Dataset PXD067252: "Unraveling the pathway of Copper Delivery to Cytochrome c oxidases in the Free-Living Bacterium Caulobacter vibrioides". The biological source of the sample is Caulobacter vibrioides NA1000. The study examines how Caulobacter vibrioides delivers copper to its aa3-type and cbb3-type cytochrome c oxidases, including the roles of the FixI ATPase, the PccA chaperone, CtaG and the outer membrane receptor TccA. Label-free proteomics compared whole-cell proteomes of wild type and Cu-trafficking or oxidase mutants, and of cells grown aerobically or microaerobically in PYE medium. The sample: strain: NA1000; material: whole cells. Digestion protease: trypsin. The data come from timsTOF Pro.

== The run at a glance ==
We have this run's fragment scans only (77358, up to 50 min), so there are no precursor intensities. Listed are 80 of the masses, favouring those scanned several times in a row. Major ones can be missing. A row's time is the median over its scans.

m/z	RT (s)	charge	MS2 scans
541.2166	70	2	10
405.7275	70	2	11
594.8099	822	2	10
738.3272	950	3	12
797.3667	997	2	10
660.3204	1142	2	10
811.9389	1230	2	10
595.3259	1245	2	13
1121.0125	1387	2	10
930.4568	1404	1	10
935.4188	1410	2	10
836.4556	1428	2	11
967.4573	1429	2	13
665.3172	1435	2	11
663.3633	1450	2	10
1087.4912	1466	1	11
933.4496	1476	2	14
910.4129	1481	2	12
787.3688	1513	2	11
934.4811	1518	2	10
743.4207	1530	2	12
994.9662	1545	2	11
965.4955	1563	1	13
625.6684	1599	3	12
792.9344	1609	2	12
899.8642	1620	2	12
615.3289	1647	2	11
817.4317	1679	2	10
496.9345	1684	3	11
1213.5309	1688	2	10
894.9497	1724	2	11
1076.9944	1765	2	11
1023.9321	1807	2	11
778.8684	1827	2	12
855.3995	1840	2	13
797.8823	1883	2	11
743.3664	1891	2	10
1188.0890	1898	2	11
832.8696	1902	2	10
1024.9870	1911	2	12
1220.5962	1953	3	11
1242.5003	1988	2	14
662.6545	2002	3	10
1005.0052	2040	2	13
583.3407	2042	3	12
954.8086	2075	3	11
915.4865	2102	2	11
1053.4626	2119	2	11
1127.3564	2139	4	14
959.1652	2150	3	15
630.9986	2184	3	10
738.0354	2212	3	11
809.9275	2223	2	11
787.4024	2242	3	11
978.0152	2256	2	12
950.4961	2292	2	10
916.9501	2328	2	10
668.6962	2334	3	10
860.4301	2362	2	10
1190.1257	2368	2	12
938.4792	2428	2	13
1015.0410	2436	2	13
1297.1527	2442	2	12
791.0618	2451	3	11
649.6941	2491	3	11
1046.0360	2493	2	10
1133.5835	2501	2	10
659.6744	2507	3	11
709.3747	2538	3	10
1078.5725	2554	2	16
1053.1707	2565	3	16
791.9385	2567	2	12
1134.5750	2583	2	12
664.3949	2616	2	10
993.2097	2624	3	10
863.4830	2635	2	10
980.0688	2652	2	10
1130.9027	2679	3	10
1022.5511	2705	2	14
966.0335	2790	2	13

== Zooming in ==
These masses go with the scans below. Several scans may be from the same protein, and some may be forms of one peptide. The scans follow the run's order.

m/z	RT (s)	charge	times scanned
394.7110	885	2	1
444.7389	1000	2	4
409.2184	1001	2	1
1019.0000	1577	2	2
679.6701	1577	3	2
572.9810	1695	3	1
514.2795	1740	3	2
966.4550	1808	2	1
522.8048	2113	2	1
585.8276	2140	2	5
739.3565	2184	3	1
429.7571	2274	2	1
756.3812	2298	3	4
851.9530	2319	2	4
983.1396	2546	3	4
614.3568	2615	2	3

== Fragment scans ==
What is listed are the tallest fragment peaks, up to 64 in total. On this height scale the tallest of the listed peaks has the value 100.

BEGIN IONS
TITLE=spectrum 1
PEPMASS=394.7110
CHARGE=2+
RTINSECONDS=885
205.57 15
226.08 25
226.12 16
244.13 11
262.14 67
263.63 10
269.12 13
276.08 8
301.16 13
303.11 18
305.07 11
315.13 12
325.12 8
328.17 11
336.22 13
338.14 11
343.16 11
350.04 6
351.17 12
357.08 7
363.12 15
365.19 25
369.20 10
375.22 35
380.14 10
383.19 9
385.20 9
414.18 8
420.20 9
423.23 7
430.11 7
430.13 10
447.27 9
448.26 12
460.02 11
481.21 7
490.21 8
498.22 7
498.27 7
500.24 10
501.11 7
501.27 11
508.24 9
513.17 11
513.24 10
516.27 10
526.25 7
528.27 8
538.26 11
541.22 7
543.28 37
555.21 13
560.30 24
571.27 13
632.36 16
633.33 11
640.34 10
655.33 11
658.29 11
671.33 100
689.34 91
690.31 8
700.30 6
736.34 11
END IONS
Annotation: y2+ 262.14, y3+ 375.22, y5+ 560.30, y6+ 689.34, b3+ 343.16, y2-H2O+ 244.13, y5-NH3+ 543.28, y6-H2O+ 671.33, int(ENA) 315.13
Suggested sequence: VENALDK
P(correct): 95%
Other possibilities: none close
Protein: Vitamin B12 receptor (CCNA_01826, A0A0H3C7I0)

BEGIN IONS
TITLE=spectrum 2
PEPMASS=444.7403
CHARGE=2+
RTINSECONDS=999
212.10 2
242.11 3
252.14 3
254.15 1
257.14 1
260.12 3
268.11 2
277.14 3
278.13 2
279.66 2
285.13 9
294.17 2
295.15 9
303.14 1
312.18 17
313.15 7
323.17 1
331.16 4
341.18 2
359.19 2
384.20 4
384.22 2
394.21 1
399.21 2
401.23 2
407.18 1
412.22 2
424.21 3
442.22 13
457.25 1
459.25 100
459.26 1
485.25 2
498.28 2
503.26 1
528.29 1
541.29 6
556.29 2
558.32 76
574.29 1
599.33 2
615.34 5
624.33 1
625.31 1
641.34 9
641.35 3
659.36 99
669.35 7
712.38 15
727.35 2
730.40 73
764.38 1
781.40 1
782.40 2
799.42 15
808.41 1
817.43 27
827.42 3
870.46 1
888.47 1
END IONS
Annotation: y2+ 312.18, y3+ 459.25, y4+ 558.32, y4++ 279.66, y5+ 659.36, y6+ 730.40, y7+ 817.43, b4+ 331.16, y2-H2O+ 294.17, y2-NH3+ 295.15, y3-NH3+ 442.22, y4-NH3+ 541.29, y5-H2O+ 641.35, y6-H2O+ 712.38, y7-H2O+ 799.42, b3-H2O+ 212.10, b4-H2O+ 313.15, b5-H2O+ 412.22, p+ 888.47, int(SAT-H2O) 242.11, int(FH-CO) 257.14, int(SAT) 260.12, int(FH) 285.13, int(SATV) 359.19, int(VFH) 384.20, int(TVFH) 485.25
Suggested sequence: ASATVFHR
P(correct): 99%
Other possibilities: none close
Protein: Vitamin B12 receptor (CCNA_01826, A0A0H3C7I0)

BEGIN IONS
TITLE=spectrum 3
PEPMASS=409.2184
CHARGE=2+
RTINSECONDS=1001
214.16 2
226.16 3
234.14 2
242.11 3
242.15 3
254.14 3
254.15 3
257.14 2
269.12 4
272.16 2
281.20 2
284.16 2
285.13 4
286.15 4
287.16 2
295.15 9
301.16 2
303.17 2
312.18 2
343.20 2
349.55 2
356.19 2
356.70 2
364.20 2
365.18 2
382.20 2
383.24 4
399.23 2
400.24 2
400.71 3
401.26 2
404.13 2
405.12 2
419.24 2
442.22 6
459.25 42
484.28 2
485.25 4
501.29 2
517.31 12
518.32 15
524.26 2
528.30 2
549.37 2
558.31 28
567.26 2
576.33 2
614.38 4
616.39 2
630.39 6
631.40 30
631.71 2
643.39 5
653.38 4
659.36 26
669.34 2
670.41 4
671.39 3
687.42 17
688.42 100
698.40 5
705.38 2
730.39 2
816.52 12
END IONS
Against scan 2, the neutral mass is about 71.04 Da lighter. Recurring here: that scan's y2+, y3+, y4+, y5+ and y6+.
Annotation: y2+ 312.18, y3+ 459.25, y4+ 558.31, y5+ 659.36, y6+ 730.39, y2-NH3+ 295.15, y3-NH3+ 442.22, b3-H2O+ 242.11, int(ATV) 272.16, int(TVFH) 485.25
Suggested sequence: SATVFHR
P(correct): 99%
Other possibilities: none close
Protein: Vitamin B12 receptor (CCNA_01826, A0A0H3C7I0)

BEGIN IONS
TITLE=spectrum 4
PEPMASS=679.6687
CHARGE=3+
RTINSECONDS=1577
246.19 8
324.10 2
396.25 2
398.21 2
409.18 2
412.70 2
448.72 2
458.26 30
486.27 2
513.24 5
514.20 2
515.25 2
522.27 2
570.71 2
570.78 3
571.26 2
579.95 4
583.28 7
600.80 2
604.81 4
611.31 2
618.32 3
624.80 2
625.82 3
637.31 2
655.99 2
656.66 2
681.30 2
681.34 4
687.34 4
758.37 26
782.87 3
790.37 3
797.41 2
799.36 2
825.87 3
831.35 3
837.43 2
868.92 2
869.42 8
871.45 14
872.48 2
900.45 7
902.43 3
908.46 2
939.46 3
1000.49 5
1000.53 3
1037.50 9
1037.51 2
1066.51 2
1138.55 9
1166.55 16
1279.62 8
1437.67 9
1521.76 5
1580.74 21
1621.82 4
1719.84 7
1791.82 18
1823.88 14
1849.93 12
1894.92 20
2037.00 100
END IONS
Annotation: y2+ 246.19, y4+ 458.26, y6+ 687.34, y8+ 871.45, y9+ 1000.49, y11++ 604.81, y15+ 1621.82, y16++ 868.92, y17+ 1823.88, y18+ 1894.92, y19+++ 655.99, b6+ 515.25, b8+ 758.37, b10+ 900.45, b11+ 1037.50, b12+ 1166.55, b13+ 1279.62, b16++ 790.37, b18+ 1791.82, y16-NH3+ 1719.84, y18-NH3++ 939.46, a12+ 1138.55, p+ 2037.00, int(AAHE) 409.18
Suggested sequence: AAASDVKDAAHEIANDPDVK
P(correct): 99%
Other possibilities: none close
Protein: Conserved cell surface protein (CCNA_00282, A0A0H3C471)

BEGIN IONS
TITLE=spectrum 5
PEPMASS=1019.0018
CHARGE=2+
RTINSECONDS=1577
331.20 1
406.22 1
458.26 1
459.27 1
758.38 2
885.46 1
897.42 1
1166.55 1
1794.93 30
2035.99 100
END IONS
Same neutral mass as scan 4, at another charge and at about the same time. Shared peaks include scan 4's b8+, b12+ and y4+.
Annotation: y4+ 458.26, b8+ 758.38, b12+ 1166.55
Suggested sequence: AAASDVKDAAHEIANDPDVK
P(correct): 60%
Other possibilities: none close
Protein: Conserved cell surface protein (CCNA_00282, A0A0H3C471), if the peptide is right

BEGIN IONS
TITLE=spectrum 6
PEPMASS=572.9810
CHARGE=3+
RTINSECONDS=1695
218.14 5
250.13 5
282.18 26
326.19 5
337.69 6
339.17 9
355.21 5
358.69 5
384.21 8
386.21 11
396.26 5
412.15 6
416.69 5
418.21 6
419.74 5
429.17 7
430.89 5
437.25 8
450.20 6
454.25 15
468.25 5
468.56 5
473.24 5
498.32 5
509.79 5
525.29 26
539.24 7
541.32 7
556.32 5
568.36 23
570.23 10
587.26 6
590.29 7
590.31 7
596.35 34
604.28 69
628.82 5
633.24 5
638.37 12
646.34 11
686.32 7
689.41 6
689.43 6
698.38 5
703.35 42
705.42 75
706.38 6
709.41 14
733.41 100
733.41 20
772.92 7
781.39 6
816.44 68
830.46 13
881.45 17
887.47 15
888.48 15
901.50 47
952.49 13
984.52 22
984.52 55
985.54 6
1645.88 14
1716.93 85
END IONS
Annotation: y3+ 418.21, y4+ 604.28, y5+ 703.35, y6+ 816.44, y7+ 887.47, y8+ 984.52, y13++ 772.92, y14+ 1645.88, b4+ 386.21, b6+ 596.35, b7+ 733.41, b8+ 830.46, b9+ 901.50, y4-NH3+ 587.26, y5-NH3+ 686.32, b7-NH3++ 358.69, a6+ 568.36, a7+ 705.42, p+ 1716.93, int(PAI) 282.18, y7+ 13C 888.48
Suggested sequence: ATGRPIHPAIVWQDR
P(correct): 99%
Other possibilities: none close
Protein: Glycerol kinase (glpK, A0A0H3C917)

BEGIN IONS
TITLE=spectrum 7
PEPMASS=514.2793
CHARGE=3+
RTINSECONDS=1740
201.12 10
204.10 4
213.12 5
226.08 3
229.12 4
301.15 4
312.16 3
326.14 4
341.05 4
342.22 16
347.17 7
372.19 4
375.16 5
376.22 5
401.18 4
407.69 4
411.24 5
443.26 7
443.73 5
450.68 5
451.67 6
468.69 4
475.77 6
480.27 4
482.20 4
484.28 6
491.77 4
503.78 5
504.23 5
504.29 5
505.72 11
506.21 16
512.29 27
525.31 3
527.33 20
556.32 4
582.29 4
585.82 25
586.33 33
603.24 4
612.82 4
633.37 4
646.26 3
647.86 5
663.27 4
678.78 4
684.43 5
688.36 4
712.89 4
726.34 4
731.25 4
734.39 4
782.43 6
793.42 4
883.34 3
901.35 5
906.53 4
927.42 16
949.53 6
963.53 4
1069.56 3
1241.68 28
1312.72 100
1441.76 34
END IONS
Annotation: y5+ 527.33, y6++ 342.22, y10++ 512.29, y11++ 585.82, y12+ 1241.68, y13+ 1312.72, y14+ 1441.76, b2+ 229.12, b12++ 612.82, y9-NH3+ 949.53, y10-NH3++ 503.78, y13-H2O++ 647.86, a2+ 201.12, int(AAFG) 347.17, y11++ 13C 586.33
Suggested sequence: VEAAFGPADRPLAAR
P(correct): 99%
Other possibilities: none close
Protein: Pseudouridine synthase (CCNA_00485, A0A0H3C4T0)

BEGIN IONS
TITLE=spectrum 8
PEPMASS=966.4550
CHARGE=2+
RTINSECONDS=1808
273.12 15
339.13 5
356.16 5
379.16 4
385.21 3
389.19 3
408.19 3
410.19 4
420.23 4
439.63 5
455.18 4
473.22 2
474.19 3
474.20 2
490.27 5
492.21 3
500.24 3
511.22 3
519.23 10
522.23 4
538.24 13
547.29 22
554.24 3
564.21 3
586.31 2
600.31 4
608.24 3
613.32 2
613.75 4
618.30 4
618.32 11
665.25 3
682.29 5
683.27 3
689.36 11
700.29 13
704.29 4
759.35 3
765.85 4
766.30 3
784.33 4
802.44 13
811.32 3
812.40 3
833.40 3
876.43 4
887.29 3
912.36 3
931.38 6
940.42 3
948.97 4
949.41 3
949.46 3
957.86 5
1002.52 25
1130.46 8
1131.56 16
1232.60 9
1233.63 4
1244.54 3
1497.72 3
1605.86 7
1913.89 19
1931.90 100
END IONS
Annotation: y5+ 490.27, y6+ 547.29, y7+ 618.32, y8+ 689.36, y9+ 802.44, y11+ 1002.52, y12+ 1131.56, y13+ 1232.60, b3+ 273.12, b6+ 700.29, b10+ 1130.46, y7-H2O+ 600.31, b5-H2O+ 519.23, b6-H2O+ 682.29, b6-NH3+ 683.27, b8-H2O+ 912.36, p+ 1931.90, int(NYT) 379.16, int(AELA) 385.21
Suggested sequence: TGNYTYTEAELAAGANTGK
P(correct): 99%
Other possibilities: none close
Protein: Vitamin B12 receptor (CCNA_01826, A0A0H3C7I0)

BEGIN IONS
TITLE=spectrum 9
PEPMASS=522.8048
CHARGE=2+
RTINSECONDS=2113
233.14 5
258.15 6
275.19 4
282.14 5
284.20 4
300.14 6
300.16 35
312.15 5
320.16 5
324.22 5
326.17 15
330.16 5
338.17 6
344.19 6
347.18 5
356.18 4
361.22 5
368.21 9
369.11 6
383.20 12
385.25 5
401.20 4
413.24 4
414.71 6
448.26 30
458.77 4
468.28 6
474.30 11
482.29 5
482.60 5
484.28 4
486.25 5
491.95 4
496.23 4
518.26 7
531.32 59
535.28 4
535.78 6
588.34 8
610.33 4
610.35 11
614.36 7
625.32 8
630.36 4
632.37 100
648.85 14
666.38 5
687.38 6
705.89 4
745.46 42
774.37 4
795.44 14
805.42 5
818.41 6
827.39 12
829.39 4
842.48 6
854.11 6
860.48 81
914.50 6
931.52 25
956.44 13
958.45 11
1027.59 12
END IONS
Annotation: y3+ 361.22, y4+ 474.30, y5+ 531.32, y6+ 632.37, y7+ 745.46, y8+ 860.48, y9+ 931.52, b3+ 300.16, b4+ 413.24, y3-NH3+ 344.19, y6-H2O+ 614.36, y9-NH3+ 914.50, b3-H2O+ 282.14, b7-H2O+ 666.38, int(GLS) 258.15, int(DLT) 330.16
Suggested sequence: LADLTGLSVR
P(correct): 99%
Other possibilities: none close
Protein: Glycerol kinase (glpK, A0A0H3C917)
Likely also present: GLDPLIEGC[Carbamidomethyl]GALGHR/3 at m/z 522.27, with b4+ 383.20, y4+ 482.29, y8+ 827.39, y9+ 956.44

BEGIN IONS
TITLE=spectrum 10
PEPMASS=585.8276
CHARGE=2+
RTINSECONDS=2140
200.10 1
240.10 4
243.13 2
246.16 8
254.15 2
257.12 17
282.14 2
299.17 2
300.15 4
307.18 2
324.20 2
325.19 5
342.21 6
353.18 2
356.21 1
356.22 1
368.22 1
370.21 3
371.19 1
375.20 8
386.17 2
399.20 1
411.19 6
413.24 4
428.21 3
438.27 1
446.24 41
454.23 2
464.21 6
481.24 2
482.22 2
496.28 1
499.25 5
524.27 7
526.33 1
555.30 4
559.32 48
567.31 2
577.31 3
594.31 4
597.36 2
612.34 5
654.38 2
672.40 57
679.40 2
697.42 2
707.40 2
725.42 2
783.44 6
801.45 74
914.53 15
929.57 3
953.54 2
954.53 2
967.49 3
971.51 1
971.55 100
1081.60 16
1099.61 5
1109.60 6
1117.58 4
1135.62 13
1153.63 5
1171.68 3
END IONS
Annotation: y2+ 246.16, y3+ 375.20, y4+ 446.24, y5+ 559.32, y6+ 672.40, y7+ 801.45, y8+ 914.53, y9+ 971.55, y10+ 1099.61, b2+ 200.10, b3+ 257.12, b4+ 370.21, b5+ 499.25, b6+ 612.34, b7+ 725.42, y7-H2O+ 783.44, y9-H2O+ 953.54, y9-NH3+ 954.53, y10-H2O+ 1081.60, b3-NH3+ 240.10, b4-NH3+ 353.18, b5-H2O+ 481.24, b5-NH3+ 482.22, b7-H2O+ 707.40, a4+ 342.21, a7+ 697.42, int(LE) 243.13, int(GLE-H2O) 282.14, int(QGL) 299.17, int(GLE) 300.15, int(LEL) 356.22, int(GLEL) 413.24, int(QGLE) 428.21
Suggested sequence: AQGLELIAEAR
P(correct): 99%
Other possibilities: none close
Protein: Vitamin B12 receptor (CCNA_01826, A0A0H3C7I0)

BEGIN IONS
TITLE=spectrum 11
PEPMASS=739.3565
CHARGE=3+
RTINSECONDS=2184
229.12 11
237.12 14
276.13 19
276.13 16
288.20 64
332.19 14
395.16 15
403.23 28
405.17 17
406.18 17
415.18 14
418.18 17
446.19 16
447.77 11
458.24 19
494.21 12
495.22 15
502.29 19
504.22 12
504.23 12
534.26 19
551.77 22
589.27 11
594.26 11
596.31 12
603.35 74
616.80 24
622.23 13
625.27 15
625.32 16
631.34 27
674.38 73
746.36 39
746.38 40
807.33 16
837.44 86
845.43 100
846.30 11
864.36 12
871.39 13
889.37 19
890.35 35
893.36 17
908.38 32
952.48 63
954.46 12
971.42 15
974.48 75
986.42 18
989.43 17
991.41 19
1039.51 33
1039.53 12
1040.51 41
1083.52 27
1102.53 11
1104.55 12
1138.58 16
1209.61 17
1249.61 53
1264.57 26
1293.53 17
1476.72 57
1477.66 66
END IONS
Annotation: y2+ 288.20, y3+ 403.23, y4+ 502.29, y5+ 603.35, y6+ 674.38, y7+ 837.44, y8+ 952.48, y9+ 1039.51, y10+ 1138.58, y11+ 1209.61, b7+ 807.33, b8+ 908.38, b12+ 1264.57, y11-H2O++ 596.31, b8-H2O+ 890.35, b9-H2O+ 989.43, a2+ 237.12, y9+ 13C 1040.51
Suggested sequence: TYNNEANTVAVSDYATVDLR
P(correct): 99%
Other possibilities: none close
Protein: Vitamin B12 receptor (CCNA_01826, A0A0H3C7I0)
Likely also present: EVFQEVDDALGQK/2 at m/z 739.36, with b2+ 229.12, y6+ 631.34, y8+ 845.43, y9+ 974.48, y11+ 1249.61

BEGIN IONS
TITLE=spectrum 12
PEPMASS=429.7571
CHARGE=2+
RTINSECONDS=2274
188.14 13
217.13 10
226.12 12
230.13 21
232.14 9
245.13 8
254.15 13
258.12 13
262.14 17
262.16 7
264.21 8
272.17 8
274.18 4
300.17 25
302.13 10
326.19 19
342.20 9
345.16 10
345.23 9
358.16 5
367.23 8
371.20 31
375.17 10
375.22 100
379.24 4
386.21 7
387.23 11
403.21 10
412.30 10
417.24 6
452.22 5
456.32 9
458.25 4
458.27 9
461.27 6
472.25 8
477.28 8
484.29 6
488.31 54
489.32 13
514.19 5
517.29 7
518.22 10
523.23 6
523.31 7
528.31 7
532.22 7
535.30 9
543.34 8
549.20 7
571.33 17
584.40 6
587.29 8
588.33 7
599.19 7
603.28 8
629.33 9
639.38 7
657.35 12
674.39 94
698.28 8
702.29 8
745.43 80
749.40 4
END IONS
Annotation: y3+ 375.22, y4+ 488.31, y5+ 674.39, y6+ 745.43, b3+ 371.20, b4+ 484.29, int(WI) 300.17, int(ILD) 342.20
Suggested sequence: IAWILDK
P(correct): 99%
Other possibilities: none close
Protein: Glycerol kinase (glpK, A0A0H3C917)

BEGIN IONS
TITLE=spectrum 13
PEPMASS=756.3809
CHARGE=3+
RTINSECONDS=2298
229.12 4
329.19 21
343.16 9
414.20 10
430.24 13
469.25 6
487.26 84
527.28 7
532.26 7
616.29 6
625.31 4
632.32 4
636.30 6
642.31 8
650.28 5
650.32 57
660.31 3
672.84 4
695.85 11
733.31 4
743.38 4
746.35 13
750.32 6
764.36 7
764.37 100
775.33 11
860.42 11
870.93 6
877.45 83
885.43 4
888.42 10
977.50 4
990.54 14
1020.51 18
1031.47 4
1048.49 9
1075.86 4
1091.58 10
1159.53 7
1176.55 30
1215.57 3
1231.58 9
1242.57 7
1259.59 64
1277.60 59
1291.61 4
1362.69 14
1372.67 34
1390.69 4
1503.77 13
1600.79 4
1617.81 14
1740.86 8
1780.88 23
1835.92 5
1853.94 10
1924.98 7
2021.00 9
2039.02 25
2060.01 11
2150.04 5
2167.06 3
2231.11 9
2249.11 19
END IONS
Relative to scan 1, the neutral mass is about 1478.71 Da heavier. The peaks in common include that scan's b3+. Shifted by that mass: that scan's y2+ to 1740.86 (y15+ here), y3+ to 1853.94 (y16+ here), y5+ to 2039.02 (y18+ here).
Annotation: y3+ 329.19, y4+ 430.24, y5+ 487.26, y6+ 650.32, y7+ 764.37, y8+ 877.45, y9+ 990.54, y10+ 1091.58, y15+ 1740.86, y15++ 870.93, y16+ 1853.94, y17+ 1924.98, y18+ 2039.02, b2+ 229.12, b3+ 343.16, b4+ 414.20, b5+ 527.28, b6+ 642.31, b8+ 885.43, b9+ 1048.49, b10+ 1176.55, b11+ 1277.60, b12+ 1390.69, b12++ 695.85, b13+ 1503.77, b14+ 1617.81, b15+ 1780.88, y5-H2O+ 469.25, y6-H2O+ 632.32, y8-NH3+ 860.42, y16-H2O+ 1835.92, y18-H2O+ 2021.00, y19-H2O+ 2150.04, b9-NH3+ 1031.47, b10-NH3+ 1159.53, b11-H2O+ 1259.59, b12-H2O+ 1372.67, b13-H2O++ 743.38, b14-NH3+ 1600.79, a12+ 1362.69
Suggested sequence: VENALDKDYQTILNYGTPGR
P(correct): 99%
Other possibilities: none close
Protein: Vitamin B12 receptor (CCNA_01826, A0A0H3C7I0)

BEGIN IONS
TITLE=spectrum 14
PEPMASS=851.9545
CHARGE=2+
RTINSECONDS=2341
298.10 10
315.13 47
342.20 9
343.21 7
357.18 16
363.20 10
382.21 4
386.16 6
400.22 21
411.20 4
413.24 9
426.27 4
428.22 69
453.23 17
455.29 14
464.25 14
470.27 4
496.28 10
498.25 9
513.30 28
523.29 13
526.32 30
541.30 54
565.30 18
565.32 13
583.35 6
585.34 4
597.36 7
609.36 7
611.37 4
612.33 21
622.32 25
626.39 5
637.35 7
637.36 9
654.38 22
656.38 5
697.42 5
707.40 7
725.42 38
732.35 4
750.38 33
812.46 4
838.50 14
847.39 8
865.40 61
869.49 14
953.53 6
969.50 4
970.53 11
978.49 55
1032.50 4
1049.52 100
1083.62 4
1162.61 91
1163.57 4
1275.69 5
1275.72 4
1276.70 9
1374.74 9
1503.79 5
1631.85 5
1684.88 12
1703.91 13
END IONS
Annotation: y3+ 363.20, y4+ 464.25, y5+ 565.30, y6+ 622.32, y7+ 750.38, y8+ 865.40, y9+ 978.49, y10+ 1049.52, y11+ 1162.61, y12+ 1275.69, y14+ 1503.79, y15+ 1631.85, b3+ 315.13, b4+ 428.22, b5+ 541.30, b6+ 654.38, b7+ 725.42, b8+ 838.50, b9+ 953.53, y7-H2O+ 732.35, y8-H2O+ 847.39, y10-NH3+ 1032.50, b3-NH3+ 298.10, b4-NH3+ 411.20, b5-H2O+ 523.29, b6-NH3+ 637.35, b7-H2O+ 707.40, a5+ 513.30, a6+ 626.39, int(QDL) 357.18, int(LALD) 413.24, int(DLIL) 455.29
Suggested sequence: AQDLILALDQGTTSTR
P(correct): 99%
Other possibilities: none close
Protein: Glycerol kinase (glpK, A0A0H3C917)
Likely also present: ASAVAGYLTGPGGVLVDR/2 at m/z 851.96, with b5+ 400.22, y8+ 812.46, y9+ 869.49, y10+ 970.53, y11+ 1083.62, y14+ 1374.74

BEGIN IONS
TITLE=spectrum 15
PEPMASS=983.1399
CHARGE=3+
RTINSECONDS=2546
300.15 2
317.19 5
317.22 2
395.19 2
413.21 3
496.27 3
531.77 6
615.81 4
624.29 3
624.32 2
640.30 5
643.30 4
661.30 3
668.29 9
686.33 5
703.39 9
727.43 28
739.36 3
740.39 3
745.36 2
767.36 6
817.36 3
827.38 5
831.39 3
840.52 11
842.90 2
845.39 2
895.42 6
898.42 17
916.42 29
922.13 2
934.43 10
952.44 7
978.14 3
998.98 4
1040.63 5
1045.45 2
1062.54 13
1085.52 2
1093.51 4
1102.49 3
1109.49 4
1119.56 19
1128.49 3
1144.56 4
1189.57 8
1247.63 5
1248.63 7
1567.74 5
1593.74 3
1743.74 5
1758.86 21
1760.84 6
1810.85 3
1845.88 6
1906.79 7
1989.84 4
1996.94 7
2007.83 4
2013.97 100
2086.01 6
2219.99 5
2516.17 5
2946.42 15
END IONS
Annotation: y7+ 703.39, y10+ 1062.54, y10++ 531.77, y11+ 1119.56, y12+ 1247.63, y12++ 624.32, y16++ 831.39, y17+ 1758.86, y18+ 1845.88, y20+ 2013.97, y22++ 1093.51, b6+ 661.30, b9+ 934.43, b12+ 1189.57, y12-NH3++ 615.81, y20-NH3+ 1996.94, y20-NH3++ 998.98, b4-H2O+ 413.21, b6-H2O+ 643.30, b8-H2O+ 845.39, b9-H2O+ 916.42, b18-H2O+ 1810.85, int(PEADVQ) 640.30, y12+ 13C 1248.63
Suggested sequence: TETVTETTAPASPEADVQGPDFAAMLAAR
P(correct): 90%
Other possibilities: none close
Protein: Histidine phosphotransferase ChpT (chpT, A0A0H3CDR5)
Likely also present: GQPIYHYMGC[Carbamidomethyl]STFSNYTVLPEIAVAK/3 at m/z 982.81, with y3+ 317.22, y7+ 727.43, y8+ 840.52, y10+ 1040.63, b16+ 1906.79, b17+ 2007.83, b19+ 2219.99

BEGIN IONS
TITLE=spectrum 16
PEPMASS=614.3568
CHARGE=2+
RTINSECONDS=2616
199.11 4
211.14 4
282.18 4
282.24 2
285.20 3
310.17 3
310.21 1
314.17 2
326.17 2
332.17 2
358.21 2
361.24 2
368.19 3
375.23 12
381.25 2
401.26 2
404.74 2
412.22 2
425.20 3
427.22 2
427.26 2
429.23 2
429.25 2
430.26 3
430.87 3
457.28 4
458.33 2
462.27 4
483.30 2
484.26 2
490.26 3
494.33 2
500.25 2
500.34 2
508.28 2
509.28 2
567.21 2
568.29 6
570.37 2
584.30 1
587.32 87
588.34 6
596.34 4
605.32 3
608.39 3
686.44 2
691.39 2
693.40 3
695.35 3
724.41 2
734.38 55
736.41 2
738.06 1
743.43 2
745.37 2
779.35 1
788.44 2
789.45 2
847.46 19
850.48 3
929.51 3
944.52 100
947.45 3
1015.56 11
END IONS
Annotation: y3+ 375.23, y4+ 490.26, y5+ 587.32, y6+ 734.38, y7+ 847.46, y8+ 944.52, y9+ 1015.56, y9++ 508.28, b4+ 381.25, b5+ 494.33, y3-NH3+ 358.21, int(PL) 211.14, int(PDL) 326.17
Suggested sequence: VLAPLFPDLSR
P(correct): 99%
Other possibilities: none close
Protein: Pseudouridine synthase (CCNA_00485, A0A0H3C4T0)

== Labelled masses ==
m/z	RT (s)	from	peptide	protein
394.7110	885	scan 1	VENALDK	Vitamin B12 receptor (A0A0H3C7I0)
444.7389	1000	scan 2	ASATVFHR	Vitamin B12 receptor (A0A0H3C7I0)
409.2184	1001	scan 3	SATVFHR	Vitamin B12 receptor (A0A0H3C7I0)
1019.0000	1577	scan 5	AAASDVKDAAHEIANDPDVK (uncertain)	Conserved cell surface protein (A0A0H3C471), if the peptide is right
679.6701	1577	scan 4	AAASDVKDAAHEIANDPDVK	Conserved cell surface protein (A0A0H3C471)
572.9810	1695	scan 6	ATGRPIHPAIVWQDR	glpK
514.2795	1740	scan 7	VEAAFGPADRPLAAR	Pseudouridine synthase (A0A0H3C4T0)
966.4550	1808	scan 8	TGNYTYTEAELAAGANTGK	Vitamin B12 receptor (A0A0H3C7I0)
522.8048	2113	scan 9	LADLTGLSVR	glpK
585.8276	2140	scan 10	AQGLELIAEAR	Vitamin B12 receptor (A0A0H3C7I0)
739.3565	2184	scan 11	TYNNEANTVAVSDYATVDLR	Vitamin B12 receptor (A0A0H3C7I0)
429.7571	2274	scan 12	IAWILDK	glpK
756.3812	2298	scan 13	VENALDKDYQTILNYGTPGR	Vitamin B12 receptor (A0A0H3C7I0)
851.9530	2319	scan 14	AQDLILALDQGTTSTR	glpK
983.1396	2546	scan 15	TETVTETTAPASPEADVQGPDFAAMLAAR	chpT
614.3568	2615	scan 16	VLAPLFPDLSR	Pseudouridine synthase (A0A0H3C4T0)

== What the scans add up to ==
- Scans 1, 2, 3, 8, 10, 11 and 13: 7 peptides of Vitamin B12 receptor (CCNA_01826, A0A0H3C7I0). These scans cover residues 471-478, 517-527, 535-553, 587-606 and 621-640 of its 650 residues.
- Scans 6, 9, 12 and 14: 4 peptides of Glycerol kinase (glpK, A0A0H3C917). These scans cover residues 2-17, 91-105, 140-146 and 423-432 of its 496 residues.
- Scans 7 and 16: 2 peptides of Pseudouridine synthase (CCNA_00485, A0A0H3C4T0). These scans cover residues 43-53 and 239-253 of its 342 residues.